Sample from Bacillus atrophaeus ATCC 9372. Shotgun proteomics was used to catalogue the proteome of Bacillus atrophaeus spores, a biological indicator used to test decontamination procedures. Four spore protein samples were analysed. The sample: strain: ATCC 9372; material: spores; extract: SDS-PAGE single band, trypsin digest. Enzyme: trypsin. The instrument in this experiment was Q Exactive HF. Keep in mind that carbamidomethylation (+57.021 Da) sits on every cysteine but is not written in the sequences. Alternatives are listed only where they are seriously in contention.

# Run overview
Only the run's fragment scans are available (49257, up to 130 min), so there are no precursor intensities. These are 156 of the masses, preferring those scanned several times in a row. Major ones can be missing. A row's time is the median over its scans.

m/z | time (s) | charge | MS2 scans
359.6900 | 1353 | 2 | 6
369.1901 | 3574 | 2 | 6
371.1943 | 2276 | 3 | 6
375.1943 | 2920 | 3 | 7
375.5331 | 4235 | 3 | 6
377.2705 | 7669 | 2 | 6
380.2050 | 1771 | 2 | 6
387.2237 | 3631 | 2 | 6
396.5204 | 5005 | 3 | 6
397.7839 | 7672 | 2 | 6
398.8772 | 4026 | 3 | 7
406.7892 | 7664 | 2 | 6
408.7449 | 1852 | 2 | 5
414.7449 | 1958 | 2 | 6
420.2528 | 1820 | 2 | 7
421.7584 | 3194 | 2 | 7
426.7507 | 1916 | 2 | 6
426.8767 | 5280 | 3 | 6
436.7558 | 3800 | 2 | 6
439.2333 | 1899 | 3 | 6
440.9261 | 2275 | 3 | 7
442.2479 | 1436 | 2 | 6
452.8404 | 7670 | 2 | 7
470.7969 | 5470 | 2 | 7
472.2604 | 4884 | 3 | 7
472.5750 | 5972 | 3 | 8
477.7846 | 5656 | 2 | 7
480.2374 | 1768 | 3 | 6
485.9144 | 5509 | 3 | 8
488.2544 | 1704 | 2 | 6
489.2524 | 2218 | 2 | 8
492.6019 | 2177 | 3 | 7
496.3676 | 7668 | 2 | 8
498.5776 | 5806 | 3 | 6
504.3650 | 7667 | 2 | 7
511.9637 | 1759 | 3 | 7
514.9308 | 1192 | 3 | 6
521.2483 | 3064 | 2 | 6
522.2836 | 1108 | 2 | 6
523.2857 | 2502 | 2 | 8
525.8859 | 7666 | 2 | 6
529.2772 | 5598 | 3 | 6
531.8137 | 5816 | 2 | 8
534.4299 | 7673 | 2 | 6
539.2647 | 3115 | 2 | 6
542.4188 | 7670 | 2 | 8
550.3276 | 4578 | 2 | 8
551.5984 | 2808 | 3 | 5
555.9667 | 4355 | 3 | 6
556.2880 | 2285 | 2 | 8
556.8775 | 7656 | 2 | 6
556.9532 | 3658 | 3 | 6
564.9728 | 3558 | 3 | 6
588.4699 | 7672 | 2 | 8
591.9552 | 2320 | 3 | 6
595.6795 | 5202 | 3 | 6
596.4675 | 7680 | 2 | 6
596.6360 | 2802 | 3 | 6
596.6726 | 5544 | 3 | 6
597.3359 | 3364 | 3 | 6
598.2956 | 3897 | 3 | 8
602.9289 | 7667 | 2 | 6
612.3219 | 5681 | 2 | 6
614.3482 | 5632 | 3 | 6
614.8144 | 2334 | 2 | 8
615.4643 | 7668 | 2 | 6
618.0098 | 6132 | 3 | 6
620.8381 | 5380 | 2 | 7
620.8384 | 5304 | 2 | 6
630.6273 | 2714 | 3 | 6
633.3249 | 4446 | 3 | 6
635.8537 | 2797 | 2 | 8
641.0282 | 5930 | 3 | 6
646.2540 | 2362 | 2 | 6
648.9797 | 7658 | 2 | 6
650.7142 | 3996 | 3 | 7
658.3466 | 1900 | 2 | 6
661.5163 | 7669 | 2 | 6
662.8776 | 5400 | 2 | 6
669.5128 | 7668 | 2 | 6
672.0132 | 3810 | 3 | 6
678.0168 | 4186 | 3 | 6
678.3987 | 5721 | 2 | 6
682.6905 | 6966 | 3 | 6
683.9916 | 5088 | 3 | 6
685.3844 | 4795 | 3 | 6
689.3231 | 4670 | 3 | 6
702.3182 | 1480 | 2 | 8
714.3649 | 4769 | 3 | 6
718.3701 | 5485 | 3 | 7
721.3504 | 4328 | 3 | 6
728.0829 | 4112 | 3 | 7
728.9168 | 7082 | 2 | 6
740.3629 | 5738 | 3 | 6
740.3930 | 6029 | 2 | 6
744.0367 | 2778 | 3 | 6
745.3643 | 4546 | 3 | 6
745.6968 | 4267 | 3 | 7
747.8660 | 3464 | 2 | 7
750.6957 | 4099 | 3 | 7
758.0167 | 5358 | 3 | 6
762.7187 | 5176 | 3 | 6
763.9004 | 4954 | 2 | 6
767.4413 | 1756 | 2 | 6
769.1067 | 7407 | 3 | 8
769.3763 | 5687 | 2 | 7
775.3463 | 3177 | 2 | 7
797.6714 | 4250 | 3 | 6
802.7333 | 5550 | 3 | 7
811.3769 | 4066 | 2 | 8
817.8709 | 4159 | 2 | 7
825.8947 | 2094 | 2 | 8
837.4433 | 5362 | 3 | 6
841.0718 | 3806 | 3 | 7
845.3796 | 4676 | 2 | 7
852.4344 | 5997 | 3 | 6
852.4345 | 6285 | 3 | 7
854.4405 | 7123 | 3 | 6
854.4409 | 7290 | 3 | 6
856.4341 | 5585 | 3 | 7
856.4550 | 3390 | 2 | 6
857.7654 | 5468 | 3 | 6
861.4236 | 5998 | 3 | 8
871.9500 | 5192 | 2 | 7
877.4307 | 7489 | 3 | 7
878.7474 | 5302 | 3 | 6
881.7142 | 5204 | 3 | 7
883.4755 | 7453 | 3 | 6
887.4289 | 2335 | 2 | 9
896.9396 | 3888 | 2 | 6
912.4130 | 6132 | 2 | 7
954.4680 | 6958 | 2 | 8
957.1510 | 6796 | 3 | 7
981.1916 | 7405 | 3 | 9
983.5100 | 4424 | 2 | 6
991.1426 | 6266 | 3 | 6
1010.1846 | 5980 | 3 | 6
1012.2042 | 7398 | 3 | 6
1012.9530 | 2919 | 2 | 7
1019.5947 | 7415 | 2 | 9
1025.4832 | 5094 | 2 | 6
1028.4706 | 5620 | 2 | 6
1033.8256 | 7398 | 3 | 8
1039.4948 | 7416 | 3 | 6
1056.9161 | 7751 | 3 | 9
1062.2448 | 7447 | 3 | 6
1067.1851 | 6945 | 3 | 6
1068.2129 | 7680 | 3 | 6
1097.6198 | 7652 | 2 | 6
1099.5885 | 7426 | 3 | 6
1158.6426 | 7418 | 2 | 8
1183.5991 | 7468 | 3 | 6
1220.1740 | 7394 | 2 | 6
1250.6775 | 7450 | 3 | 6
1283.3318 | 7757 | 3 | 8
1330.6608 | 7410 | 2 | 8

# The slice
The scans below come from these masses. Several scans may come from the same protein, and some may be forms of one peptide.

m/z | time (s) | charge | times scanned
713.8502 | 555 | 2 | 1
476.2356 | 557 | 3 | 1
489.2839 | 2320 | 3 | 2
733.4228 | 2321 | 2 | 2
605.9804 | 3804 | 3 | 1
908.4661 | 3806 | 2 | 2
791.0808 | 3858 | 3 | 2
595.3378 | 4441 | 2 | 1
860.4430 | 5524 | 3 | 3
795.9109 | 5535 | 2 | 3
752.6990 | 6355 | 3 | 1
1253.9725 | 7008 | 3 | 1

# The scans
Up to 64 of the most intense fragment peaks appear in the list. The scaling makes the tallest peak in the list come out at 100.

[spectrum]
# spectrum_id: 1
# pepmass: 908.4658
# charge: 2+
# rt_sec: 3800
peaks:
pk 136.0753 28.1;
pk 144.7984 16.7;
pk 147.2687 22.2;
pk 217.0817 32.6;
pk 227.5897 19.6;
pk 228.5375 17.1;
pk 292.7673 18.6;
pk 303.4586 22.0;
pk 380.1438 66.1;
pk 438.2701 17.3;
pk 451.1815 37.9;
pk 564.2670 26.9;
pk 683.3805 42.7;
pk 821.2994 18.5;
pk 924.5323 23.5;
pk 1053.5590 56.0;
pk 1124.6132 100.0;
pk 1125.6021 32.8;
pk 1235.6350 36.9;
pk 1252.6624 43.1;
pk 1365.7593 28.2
Fragment ions:
1124.6132: y11
380.1438: b3
1053.5590: y10
1252.6624: y12
683.3805: y7
451.1815: b4
1235.6350: y12-17
217.0817: b2
1365.7593: y13
136.0753: imm. Y
564.2670: b5
924.5323: y9
Peptide call: SEYALQAEQLGTAHAVK
Probability correct: 0.99

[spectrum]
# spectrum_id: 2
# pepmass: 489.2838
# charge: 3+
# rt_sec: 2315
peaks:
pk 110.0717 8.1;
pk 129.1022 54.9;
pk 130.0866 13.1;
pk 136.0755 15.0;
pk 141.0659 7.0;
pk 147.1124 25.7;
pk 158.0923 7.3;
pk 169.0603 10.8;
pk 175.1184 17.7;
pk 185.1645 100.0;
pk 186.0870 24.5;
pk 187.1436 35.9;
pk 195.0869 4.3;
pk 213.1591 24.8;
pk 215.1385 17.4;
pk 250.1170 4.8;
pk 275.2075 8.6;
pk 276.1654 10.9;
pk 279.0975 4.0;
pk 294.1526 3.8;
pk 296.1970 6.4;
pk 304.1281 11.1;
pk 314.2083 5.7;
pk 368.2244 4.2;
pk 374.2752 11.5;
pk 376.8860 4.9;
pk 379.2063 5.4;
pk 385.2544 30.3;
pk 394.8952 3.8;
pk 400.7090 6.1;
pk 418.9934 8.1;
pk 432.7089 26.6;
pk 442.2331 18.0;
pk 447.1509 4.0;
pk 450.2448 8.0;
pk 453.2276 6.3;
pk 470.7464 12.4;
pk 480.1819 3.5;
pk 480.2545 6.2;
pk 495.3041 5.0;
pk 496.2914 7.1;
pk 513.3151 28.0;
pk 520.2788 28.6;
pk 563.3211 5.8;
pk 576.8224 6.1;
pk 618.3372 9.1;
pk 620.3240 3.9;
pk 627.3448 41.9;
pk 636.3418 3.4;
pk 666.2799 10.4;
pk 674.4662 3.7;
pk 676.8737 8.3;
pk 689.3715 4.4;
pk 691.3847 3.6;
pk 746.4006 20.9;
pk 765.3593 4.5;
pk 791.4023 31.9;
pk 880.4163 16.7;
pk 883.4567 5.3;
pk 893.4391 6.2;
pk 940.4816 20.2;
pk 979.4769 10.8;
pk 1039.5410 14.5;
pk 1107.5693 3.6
Fragment ions:
185.1645: a2
129.1022: y1-18
627.3448: y12^2
187.1436: int. TI-28
520.2788: y10^2
147.1124: y1
213.1591: b2
746.4006: y7
940.4816: y9
442.2331: y8^2
215.1385: int. TI
1039.5410: y10
130.0866: y1-17
470.7464: y9^2
374.2752: y3
618.3372: y5
275.2075: y2
676.8737: y13^2
110.0717: imm. H
296.1970: b3-18
576.8224: y11^2
314.2083: b3
883.4567: y8
689.3715: y6
195.0869: int. GH
294.1526: int. VGH
Peptide call: LVTIVGHGAEDVKK
Probability correct: 0.99

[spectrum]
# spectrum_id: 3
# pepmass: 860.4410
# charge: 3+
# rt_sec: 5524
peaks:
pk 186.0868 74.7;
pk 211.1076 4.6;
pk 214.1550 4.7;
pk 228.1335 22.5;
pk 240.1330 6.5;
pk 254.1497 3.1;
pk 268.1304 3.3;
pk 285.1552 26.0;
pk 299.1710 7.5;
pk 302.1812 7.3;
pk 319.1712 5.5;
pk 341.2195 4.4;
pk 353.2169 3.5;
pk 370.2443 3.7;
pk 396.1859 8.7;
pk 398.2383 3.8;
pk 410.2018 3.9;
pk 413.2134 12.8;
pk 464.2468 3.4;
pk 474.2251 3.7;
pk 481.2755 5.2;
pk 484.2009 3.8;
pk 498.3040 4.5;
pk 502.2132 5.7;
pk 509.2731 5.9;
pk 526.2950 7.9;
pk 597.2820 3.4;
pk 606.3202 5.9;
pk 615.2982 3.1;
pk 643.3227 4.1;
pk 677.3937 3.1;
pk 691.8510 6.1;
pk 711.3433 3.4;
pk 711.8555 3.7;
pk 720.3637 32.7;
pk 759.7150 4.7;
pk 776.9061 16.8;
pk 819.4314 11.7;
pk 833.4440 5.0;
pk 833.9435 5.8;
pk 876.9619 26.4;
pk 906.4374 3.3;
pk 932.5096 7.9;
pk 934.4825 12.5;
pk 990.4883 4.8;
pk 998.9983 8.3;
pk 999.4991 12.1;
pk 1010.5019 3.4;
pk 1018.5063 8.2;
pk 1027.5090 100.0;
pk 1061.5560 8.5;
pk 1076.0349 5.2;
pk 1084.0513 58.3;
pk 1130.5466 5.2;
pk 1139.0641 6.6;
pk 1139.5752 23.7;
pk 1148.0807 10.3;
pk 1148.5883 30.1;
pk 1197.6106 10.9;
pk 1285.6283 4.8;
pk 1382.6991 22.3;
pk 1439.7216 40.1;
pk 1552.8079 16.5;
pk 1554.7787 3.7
Fragment ions:
1027.5090: b10
186.0868: b2
1084.0513: y21^2
1439.7216: y14
720.3637: y7
1148.5883: y11
876.9619: y17^2
285.1552: b3
1139.5752: y22-17^2
228.1335: int. QV
1382.6991: y13
776.9061: y15^2
1552.8079: y15
413.2134: b4
934.4825: y18^2
999.4991: y19^2 iso1
819.4314: y8
1197.6106: b12
1148.0807: y22^2
396.1859: b4-17
1061.5560: y10
998.9983: y19^2
1018.5063: y20-18^2
932.5096: y9
526.2950: b5
299.1710: int. QIG
1139.0641: y22-18^2
691.8510: y13^2
509.2731: b5-17
606.3202: y6
833.9435: y16^2 iso1
319.1712: y3
833.4440: y16^2
990.4883: y19-17^2
498.3040: a5
341.2195: int. VQI
643.3227: y12^2
398.2383: int. VQIG
711.8555: y14-17^2
268.1304: b3-17
Peptide call: GQVQIGEDSIIGPHSEIVNSSIGSR
Probability correct: 0.99

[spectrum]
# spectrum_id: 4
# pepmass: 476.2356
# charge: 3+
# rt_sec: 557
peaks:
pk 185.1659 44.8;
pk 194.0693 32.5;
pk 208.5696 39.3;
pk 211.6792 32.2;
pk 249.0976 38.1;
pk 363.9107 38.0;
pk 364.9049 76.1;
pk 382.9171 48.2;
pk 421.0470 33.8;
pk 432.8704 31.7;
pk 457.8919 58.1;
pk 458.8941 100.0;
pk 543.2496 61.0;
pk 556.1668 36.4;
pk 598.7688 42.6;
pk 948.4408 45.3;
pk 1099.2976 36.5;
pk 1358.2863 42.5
Fragment ions:
543.2496: y9^2
948.4408: y8
185.1659: a2
598.7688: y10-18^2
Peptide call: IVEHKDASDQER
Probability correct: 0.60
Alternative assignments: another sequence or form 0.40

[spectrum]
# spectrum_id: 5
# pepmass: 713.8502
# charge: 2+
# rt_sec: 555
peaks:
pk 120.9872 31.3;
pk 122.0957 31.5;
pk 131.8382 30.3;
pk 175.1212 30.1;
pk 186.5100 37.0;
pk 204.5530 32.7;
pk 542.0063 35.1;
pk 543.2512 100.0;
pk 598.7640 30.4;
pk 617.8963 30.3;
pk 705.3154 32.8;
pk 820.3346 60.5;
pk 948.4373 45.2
Fragment ions:
543.2512: y9^2
820.3346: y7
948.4373: y8
705.3154: y6
598.7640: y10-18^2
175.1212: y1
Peptide call: IVEHKDASDQER
Probability correct: 0.90

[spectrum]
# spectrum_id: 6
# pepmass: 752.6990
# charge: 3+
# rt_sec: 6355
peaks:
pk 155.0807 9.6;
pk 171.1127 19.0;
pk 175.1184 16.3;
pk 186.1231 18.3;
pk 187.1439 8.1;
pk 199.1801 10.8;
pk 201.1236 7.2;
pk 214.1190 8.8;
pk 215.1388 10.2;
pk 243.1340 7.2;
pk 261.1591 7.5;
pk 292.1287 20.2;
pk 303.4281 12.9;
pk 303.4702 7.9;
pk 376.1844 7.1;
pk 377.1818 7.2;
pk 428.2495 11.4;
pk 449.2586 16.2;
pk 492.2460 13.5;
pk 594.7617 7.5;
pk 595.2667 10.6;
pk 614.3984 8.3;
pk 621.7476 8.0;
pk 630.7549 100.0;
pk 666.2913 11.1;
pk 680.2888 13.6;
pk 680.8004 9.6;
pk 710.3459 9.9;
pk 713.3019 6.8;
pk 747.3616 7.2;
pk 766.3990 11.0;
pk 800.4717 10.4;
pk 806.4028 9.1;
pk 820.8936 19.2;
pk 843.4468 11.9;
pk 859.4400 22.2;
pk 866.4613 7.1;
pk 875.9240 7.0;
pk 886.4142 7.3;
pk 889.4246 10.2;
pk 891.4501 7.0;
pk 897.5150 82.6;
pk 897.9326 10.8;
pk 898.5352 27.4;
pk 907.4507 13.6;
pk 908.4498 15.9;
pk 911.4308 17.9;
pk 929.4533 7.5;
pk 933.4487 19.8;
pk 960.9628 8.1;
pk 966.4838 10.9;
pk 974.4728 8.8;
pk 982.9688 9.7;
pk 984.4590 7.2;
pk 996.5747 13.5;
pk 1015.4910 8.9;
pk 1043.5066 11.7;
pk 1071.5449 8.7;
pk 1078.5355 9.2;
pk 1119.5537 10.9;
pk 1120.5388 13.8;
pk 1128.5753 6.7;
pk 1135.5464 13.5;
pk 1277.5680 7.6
Fragment ions:
897.5150: y9
859.4400: b10-18
292.1287: b3
933.4487: y19^2
175.1184: y1
449.2586: y9^2
996.5747: y10
897.9326: y18^2
800.4717: y8
889.4246: y18-17^2
982.9688: y20^2
974.4728: y20-17^2
614.3984: y6
Peptide call: GAYVAAGSTVTEDVPGEALAIAR and a calcium ion in place of two protons (+37.947 Da), position not fixed by the fragments
Probability correct: 0.40
Alternative assignments: another sequence or form 0.60

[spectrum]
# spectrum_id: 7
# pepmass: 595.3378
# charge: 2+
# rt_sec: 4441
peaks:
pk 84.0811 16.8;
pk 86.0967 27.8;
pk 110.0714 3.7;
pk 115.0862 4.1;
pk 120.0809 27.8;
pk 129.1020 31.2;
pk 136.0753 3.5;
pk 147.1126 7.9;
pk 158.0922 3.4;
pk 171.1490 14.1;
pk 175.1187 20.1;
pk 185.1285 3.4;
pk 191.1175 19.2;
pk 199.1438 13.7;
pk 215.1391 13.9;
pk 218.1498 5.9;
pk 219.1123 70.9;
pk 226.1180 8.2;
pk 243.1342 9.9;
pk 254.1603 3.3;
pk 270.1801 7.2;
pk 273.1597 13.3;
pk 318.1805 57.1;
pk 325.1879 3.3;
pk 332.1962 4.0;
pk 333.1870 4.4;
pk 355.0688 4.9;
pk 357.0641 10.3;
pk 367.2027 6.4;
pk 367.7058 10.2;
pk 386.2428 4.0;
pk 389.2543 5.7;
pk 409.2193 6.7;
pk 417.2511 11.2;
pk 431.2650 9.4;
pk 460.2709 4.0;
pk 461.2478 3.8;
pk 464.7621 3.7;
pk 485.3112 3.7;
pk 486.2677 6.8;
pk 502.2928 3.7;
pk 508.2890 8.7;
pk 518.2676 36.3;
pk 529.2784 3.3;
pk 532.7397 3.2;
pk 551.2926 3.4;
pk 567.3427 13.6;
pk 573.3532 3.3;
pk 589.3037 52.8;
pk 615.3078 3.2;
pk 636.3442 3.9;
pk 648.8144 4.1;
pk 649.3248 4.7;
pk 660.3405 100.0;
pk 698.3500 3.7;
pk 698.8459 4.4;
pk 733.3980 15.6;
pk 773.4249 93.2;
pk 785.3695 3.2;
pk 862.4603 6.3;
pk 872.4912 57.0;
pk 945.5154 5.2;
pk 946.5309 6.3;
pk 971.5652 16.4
Fragment ions:
660.3405: y7
773.4249: y8
219.1123: b2
318.1805: b3
872.4912: y9
589.3037: y6
518.2676: y5
86.0967: imm. L/I
120.0809: imm. F
175.1187: y1
191.1175: a2
971.5652: y10
171.1490: int. VV-28
199.1438: int. VV
417.2511: b4
270.1801: int. AVV
389.2543: a4
333.1870: y3
461.2478: y4
185.1285: int. LA
158.0922: y1-17
Peptide call: FAVVLAAGQGTR
Probability correct: 0.99

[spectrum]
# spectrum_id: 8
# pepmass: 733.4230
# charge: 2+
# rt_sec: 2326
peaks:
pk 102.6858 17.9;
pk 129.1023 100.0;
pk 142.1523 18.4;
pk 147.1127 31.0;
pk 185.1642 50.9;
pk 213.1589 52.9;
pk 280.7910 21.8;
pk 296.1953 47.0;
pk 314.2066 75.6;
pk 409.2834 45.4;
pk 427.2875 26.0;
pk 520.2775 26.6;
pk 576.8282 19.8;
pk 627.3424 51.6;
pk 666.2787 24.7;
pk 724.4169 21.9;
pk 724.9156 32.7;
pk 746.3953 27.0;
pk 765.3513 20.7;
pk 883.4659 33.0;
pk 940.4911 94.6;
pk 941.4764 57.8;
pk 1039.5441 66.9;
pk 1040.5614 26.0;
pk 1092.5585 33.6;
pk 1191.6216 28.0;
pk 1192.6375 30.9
Same neutral mass as scan 2, in a different charge state and at about the same time. The peaks in common include scan 2's y1, y7, y8, y9, y10, y10^2, y11^2 and y12^2.
Fragment ions:
129.1023: y1-18
940.4911: y9
314.2066: b3
1039.5441: y10
213.1589: b2
627.3424: y12^2
185.1642: a2
296.1953: b3-18
409.2834: b4-18
1092.5585: b11
883.4659: y8
724.9156: parent-17^2
147.1127: y1
1191.6216: b12
746.3953: y7
520.2775: y10^2
427.2875: b4
724.4169: parent-18^2
576.8282: y11^2
Peptide call: LVTIVGHGAEDVKK
Probability correct: 0.99

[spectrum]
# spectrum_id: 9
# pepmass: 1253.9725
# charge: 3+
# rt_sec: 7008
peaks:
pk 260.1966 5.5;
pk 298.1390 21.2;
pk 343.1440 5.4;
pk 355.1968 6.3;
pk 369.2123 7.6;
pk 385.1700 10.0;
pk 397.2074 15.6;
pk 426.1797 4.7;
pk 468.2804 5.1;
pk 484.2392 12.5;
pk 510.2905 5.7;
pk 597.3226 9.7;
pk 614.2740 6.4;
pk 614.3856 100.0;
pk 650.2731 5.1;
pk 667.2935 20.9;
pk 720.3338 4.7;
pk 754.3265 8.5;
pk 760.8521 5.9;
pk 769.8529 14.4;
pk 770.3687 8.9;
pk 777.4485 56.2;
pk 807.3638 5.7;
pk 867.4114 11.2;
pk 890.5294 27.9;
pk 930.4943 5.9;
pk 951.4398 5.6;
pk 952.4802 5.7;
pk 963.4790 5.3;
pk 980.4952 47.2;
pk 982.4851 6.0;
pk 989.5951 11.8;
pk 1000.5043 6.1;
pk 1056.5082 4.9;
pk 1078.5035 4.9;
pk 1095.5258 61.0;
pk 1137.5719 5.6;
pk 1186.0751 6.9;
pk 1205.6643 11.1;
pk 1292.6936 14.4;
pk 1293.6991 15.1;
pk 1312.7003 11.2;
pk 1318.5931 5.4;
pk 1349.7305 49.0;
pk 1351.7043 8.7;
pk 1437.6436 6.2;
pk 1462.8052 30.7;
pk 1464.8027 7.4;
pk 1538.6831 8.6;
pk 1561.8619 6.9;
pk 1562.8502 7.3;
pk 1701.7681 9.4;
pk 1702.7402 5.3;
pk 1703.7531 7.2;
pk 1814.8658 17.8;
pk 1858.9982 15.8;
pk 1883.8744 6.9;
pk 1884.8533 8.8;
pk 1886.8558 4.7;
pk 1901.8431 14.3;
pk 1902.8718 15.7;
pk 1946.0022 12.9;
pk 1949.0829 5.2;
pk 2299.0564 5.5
Fragment ions:
614.3856: y6
1095.5258: b10
777.4485: y7
1349.7305: y13
980.4952: b9
1462.8052: y14
890.5294: y8
298.1390: int. PEA
667.2935: b6
1814.8658: b16
1858.9982: y18
397.2074: int. PEAV
1293.6991: y12 iso1
1292.6936: y12
769.8529: b14^2
1901.8431: b17
1946.0022: y19
989.5951: y9
867.4114: b8
1205.6643: y11
385.1700: int. SPEA
1701.7681: b15
1884.8533: b17-17
1538.6831: b14
754.3265: b7
1883.8744: b17-18
1561.8619: y15
355.1968: int. PGTV
1437.6436: b13
760.8521: b14-18^2
510.2905: int. PEAVI
951.4398: b17^2
260.1966: y2
343.1440: int. PMN
963.4790: b9-17
468.2804: int. PGTVI
650.2731: b6-17
1078.5035: b10-17
720.3338: int. PMNTYI
Peptide call: HMQNGVSLIDPMNTYISPEAVIGSDTVIYPGTVIK
Probability correct: 0.99

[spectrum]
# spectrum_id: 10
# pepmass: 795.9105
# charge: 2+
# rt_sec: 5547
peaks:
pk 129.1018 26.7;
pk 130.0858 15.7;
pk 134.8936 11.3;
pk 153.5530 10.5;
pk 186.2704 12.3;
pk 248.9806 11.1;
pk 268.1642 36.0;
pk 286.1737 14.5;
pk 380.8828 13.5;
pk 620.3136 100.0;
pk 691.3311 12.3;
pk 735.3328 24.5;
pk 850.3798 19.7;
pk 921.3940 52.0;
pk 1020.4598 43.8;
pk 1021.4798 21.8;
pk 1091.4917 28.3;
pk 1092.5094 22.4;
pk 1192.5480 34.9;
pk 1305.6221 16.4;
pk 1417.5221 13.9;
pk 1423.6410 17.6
Fragment ions:
620.3136: y6
921.3940: y9
1020.4598: y10
268.1642: b3-18
1192.5480: y12
1091.4917: y11
735.3328: y7
1305.6221: y13
286.1737: b3
Peptide call: ATILTAVADDPAGYGR
Probability correct: 0.99

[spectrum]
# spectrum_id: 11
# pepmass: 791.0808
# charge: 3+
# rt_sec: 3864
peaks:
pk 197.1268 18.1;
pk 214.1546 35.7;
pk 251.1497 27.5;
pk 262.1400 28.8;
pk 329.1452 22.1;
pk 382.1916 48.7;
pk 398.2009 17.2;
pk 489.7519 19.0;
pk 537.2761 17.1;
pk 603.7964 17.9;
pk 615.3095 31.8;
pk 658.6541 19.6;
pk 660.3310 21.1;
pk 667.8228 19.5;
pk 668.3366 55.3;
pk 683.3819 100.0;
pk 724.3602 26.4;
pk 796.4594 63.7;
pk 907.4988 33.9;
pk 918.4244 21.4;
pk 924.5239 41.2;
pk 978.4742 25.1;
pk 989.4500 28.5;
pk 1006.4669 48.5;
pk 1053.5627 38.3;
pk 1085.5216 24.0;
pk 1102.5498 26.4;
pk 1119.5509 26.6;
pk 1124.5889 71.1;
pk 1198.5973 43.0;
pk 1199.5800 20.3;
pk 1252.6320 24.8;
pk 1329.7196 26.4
Relative to scan 1, this peptide measures about 555.30 Da heavier. The peaks in common include that scan's y7, y9, y10 and y11. Shifted by that mass: scan 1's b4 to 1006.4669 (b9 here), b5 to 1119.5509 (b10 here).
Fragment ions:
683.3819: y7
1124.5889: y11
796.4594: y8
1006.4669: b9
924.5239: y9
1053.5627: y10
214.1546: a2
907.4988: y9-17
615.3095: b11-18^2
989.4500: b9-17
1119.5509: b10
1102.5498: b10-17
724.3602: b13^2
1252.6320: y12
329.1452: int. QAE
918.4244: b8-17
Peptide call: QLGEKSEYALQAEQLGTAHAVK
Probability correct: 0.90

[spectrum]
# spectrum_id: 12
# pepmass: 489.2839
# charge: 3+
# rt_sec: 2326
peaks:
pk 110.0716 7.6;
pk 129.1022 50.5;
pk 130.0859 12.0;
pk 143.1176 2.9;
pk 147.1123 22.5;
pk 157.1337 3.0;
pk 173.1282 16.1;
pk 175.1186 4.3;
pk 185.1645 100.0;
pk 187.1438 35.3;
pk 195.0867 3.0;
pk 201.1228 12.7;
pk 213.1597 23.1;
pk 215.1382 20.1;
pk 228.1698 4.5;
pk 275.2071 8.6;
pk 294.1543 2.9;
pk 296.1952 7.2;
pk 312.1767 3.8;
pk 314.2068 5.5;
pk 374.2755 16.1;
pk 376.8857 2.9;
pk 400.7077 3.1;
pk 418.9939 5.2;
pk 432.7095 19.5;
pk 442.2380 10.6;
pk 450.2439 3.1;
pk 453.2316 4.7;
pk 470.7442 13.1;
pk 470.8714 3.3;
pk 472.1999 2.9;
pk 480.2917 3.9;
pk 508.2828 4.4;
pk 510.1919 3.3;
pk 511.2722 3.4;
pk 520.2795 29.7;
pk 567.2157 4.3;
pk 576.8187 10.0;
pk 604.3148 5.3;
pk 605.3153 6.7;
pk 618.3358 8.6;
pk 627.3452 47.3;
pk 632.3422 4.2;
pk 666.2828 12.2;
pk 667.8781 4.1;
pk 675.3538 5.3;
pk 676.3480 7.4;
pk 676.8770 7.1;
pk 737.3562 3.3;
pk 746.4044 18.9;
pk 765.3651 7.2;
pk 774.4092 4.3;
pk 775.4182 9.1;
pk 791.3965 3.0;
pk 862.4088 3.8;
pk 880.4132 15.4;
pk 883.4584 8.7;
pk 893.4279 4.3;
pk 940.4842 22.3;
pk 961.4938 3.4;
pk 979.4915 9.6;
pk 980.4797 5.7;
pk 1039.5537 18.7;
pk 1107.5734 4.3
The same precursor as scan 2 and at about the same time. The peaks in common include scan 2's y8^2, y9, y9^2, y10, y10^2, y11^2, y12^2 and y13^2.
Fragment ions:
185.1645: a2
129.1022: y1-18
627.3452: y12^2
187.1438: int. TI-28
520.2795: y10^2
213.1597: b2
147.1123: y1
940.4842: y9
215.1382: int. TI
746.4044: y7
1039.5537: y10
374.2755: y3
173.1282: int. VT-28
470.7442: y9^2
201.1228: int. VT
130.0859: y1-17
442.2380: y8^2
576.8187: y11^2
883.4584: y8
275.2071: y2
110.0716: imm. H
296.1952: b3-18
676.8770: y13^2
314.2068: b3
228.1698: int. VK
667.8781: y13-18^2
511.2722: y10-18^2
195.0867: int. GH
294.1543: int. VGH
Peptide call: LVTIVGHGAEDVKK
Probability correct: 0.99

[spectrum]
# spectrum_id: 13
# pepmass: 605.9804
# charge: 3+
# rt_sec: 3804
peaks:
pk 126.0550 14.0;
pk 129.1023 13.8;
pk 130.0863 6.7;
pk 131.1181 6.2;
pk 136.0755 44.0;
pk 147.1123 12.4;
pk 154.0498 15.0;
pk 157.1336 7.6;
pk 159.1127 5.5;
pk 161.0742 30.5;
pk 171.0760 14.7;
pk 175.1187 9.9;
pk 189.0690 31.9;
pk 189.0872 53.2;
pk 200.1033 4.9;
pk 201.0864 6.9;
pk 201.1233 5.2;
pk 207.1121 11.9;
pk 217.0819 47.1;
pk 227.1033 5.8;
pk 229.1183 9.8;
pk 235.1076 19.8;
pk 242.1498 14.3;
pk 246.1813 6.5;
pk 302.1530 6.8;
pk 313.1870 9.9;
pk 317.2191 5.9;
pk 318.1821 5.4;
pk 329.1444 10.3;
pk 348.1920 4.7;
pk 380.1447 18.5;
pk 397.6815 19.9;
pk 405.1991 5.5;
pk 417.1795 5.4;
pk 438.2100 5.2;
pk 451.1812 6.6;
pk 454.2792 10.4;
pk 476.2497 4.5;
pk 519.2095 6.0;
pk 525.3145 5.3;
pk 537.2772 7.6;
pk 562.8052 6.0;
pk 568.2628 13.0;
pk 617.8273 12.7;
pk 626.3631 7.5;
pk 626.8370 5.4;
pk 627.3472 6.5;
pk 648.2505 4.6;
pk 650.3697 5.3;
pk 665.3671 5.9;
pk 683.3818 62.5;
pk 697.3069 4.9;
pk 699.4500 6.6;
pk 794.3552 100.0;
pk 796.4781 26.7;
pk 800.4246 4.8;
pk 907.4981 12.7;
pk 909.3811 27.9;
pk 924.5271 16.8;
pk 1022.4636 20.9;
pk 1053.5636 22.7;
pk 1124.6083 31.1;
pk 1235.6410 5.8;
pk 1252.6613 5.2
The same neutral mass as scan 1, at another charge and at about the same time. Shared peaks include that scan's b2, b3, b4, y7, y9, y10, y11 and y12.
Fragment ions:
683.3818: y7
189.0872: a2
217.0819: b2
136.0755: imm. Y
1124.6083: y11
796.4781: y8
1053.5636: y10
235.1076: int. YA
380.1447: b3
924.5271: y9
242.1498: int. LQ
129.1023: y1-18
907.4981: y9-17
617.8273: y12-18^2
147.1123: y1
207.1121: int. YA-28
454.2792: y4
329.1444: int. QAE
313.1870: int. ALQ
626.3631: y6
201.0864: int. AE
130.0863: y1-17
451.1812: b4
246.1813: y2
562.8052: y11^2
665.3671: y7-18
317.2191: y3
1235.6410: y12-17
159.1127: y3^2
626.8370: y12^2
525.3145: y5
1252.6613: y12
200.1033: int. QA
800.4246: y15^2
348.1920: int. YAL
476.2497: int. YALQ
Peptide call: SEYALQAEQLGTAHAVK
Probability correct: 0.99
Probable second peptide in the scan: GMLDPEYEEK (2+), giving b2 189.0690, b3 302.1530, y3 405.1991, b4 417.1795, y4 568.2628, y5 697.3069, y6 794.3552, y7 909.3811, y8 1022.4636

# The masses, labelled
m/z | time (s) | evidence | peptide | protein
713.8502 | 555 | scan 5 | IVEHKDASDQER | glmU
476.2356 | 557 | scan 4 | IVEHKDASDQER (uncertain) | glmU, if the peptide is right
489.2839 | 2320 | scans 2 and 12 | LVTIVGHGAEDVKK | glmU
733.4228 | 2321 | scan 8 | LVTIVGHGAEDVKK | glmU
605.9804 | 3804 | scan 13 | SEYALQAEQLGTAHAVK | glmU
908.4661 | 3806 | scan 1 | SEYALQAEQLGTAHAVK | glmU
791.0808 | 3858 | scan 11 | QLGEKSEYALQAEQLGTAHAVK | glmU
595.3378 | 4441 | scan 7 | FAVVLAAGQGTR | glmU
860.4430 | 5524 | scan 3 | GQVQIGEDSIIGPHSEIVNSSIGSR | glmU
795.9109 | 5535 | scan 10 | ATILTAVADDPAGYGR | glmU
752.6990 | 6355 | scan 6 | GAYVAAGSTVTEDVPGEALAIAR plus a calcium ion in place of two protons (+37.947 Da), site not determined (only a guess) | glmU, if the peptide is right
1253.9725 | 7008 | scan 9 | HMQNGVSLIDPMNTYISPEAVIGSDTVIYPGTVIK | glmU

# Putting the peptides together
- Scans 1, 2, 3, 5, 7, 8, 9, 10, 11, 12 and 13: 8 peptides of Bifunctional protein GlmU (glmU, A0ABM5M3B8). These scans cover residues 5-16, 49-84, 126-141, 153-164 and 248-307 of its 458 residues. Scans 4 and 6 may belong here too.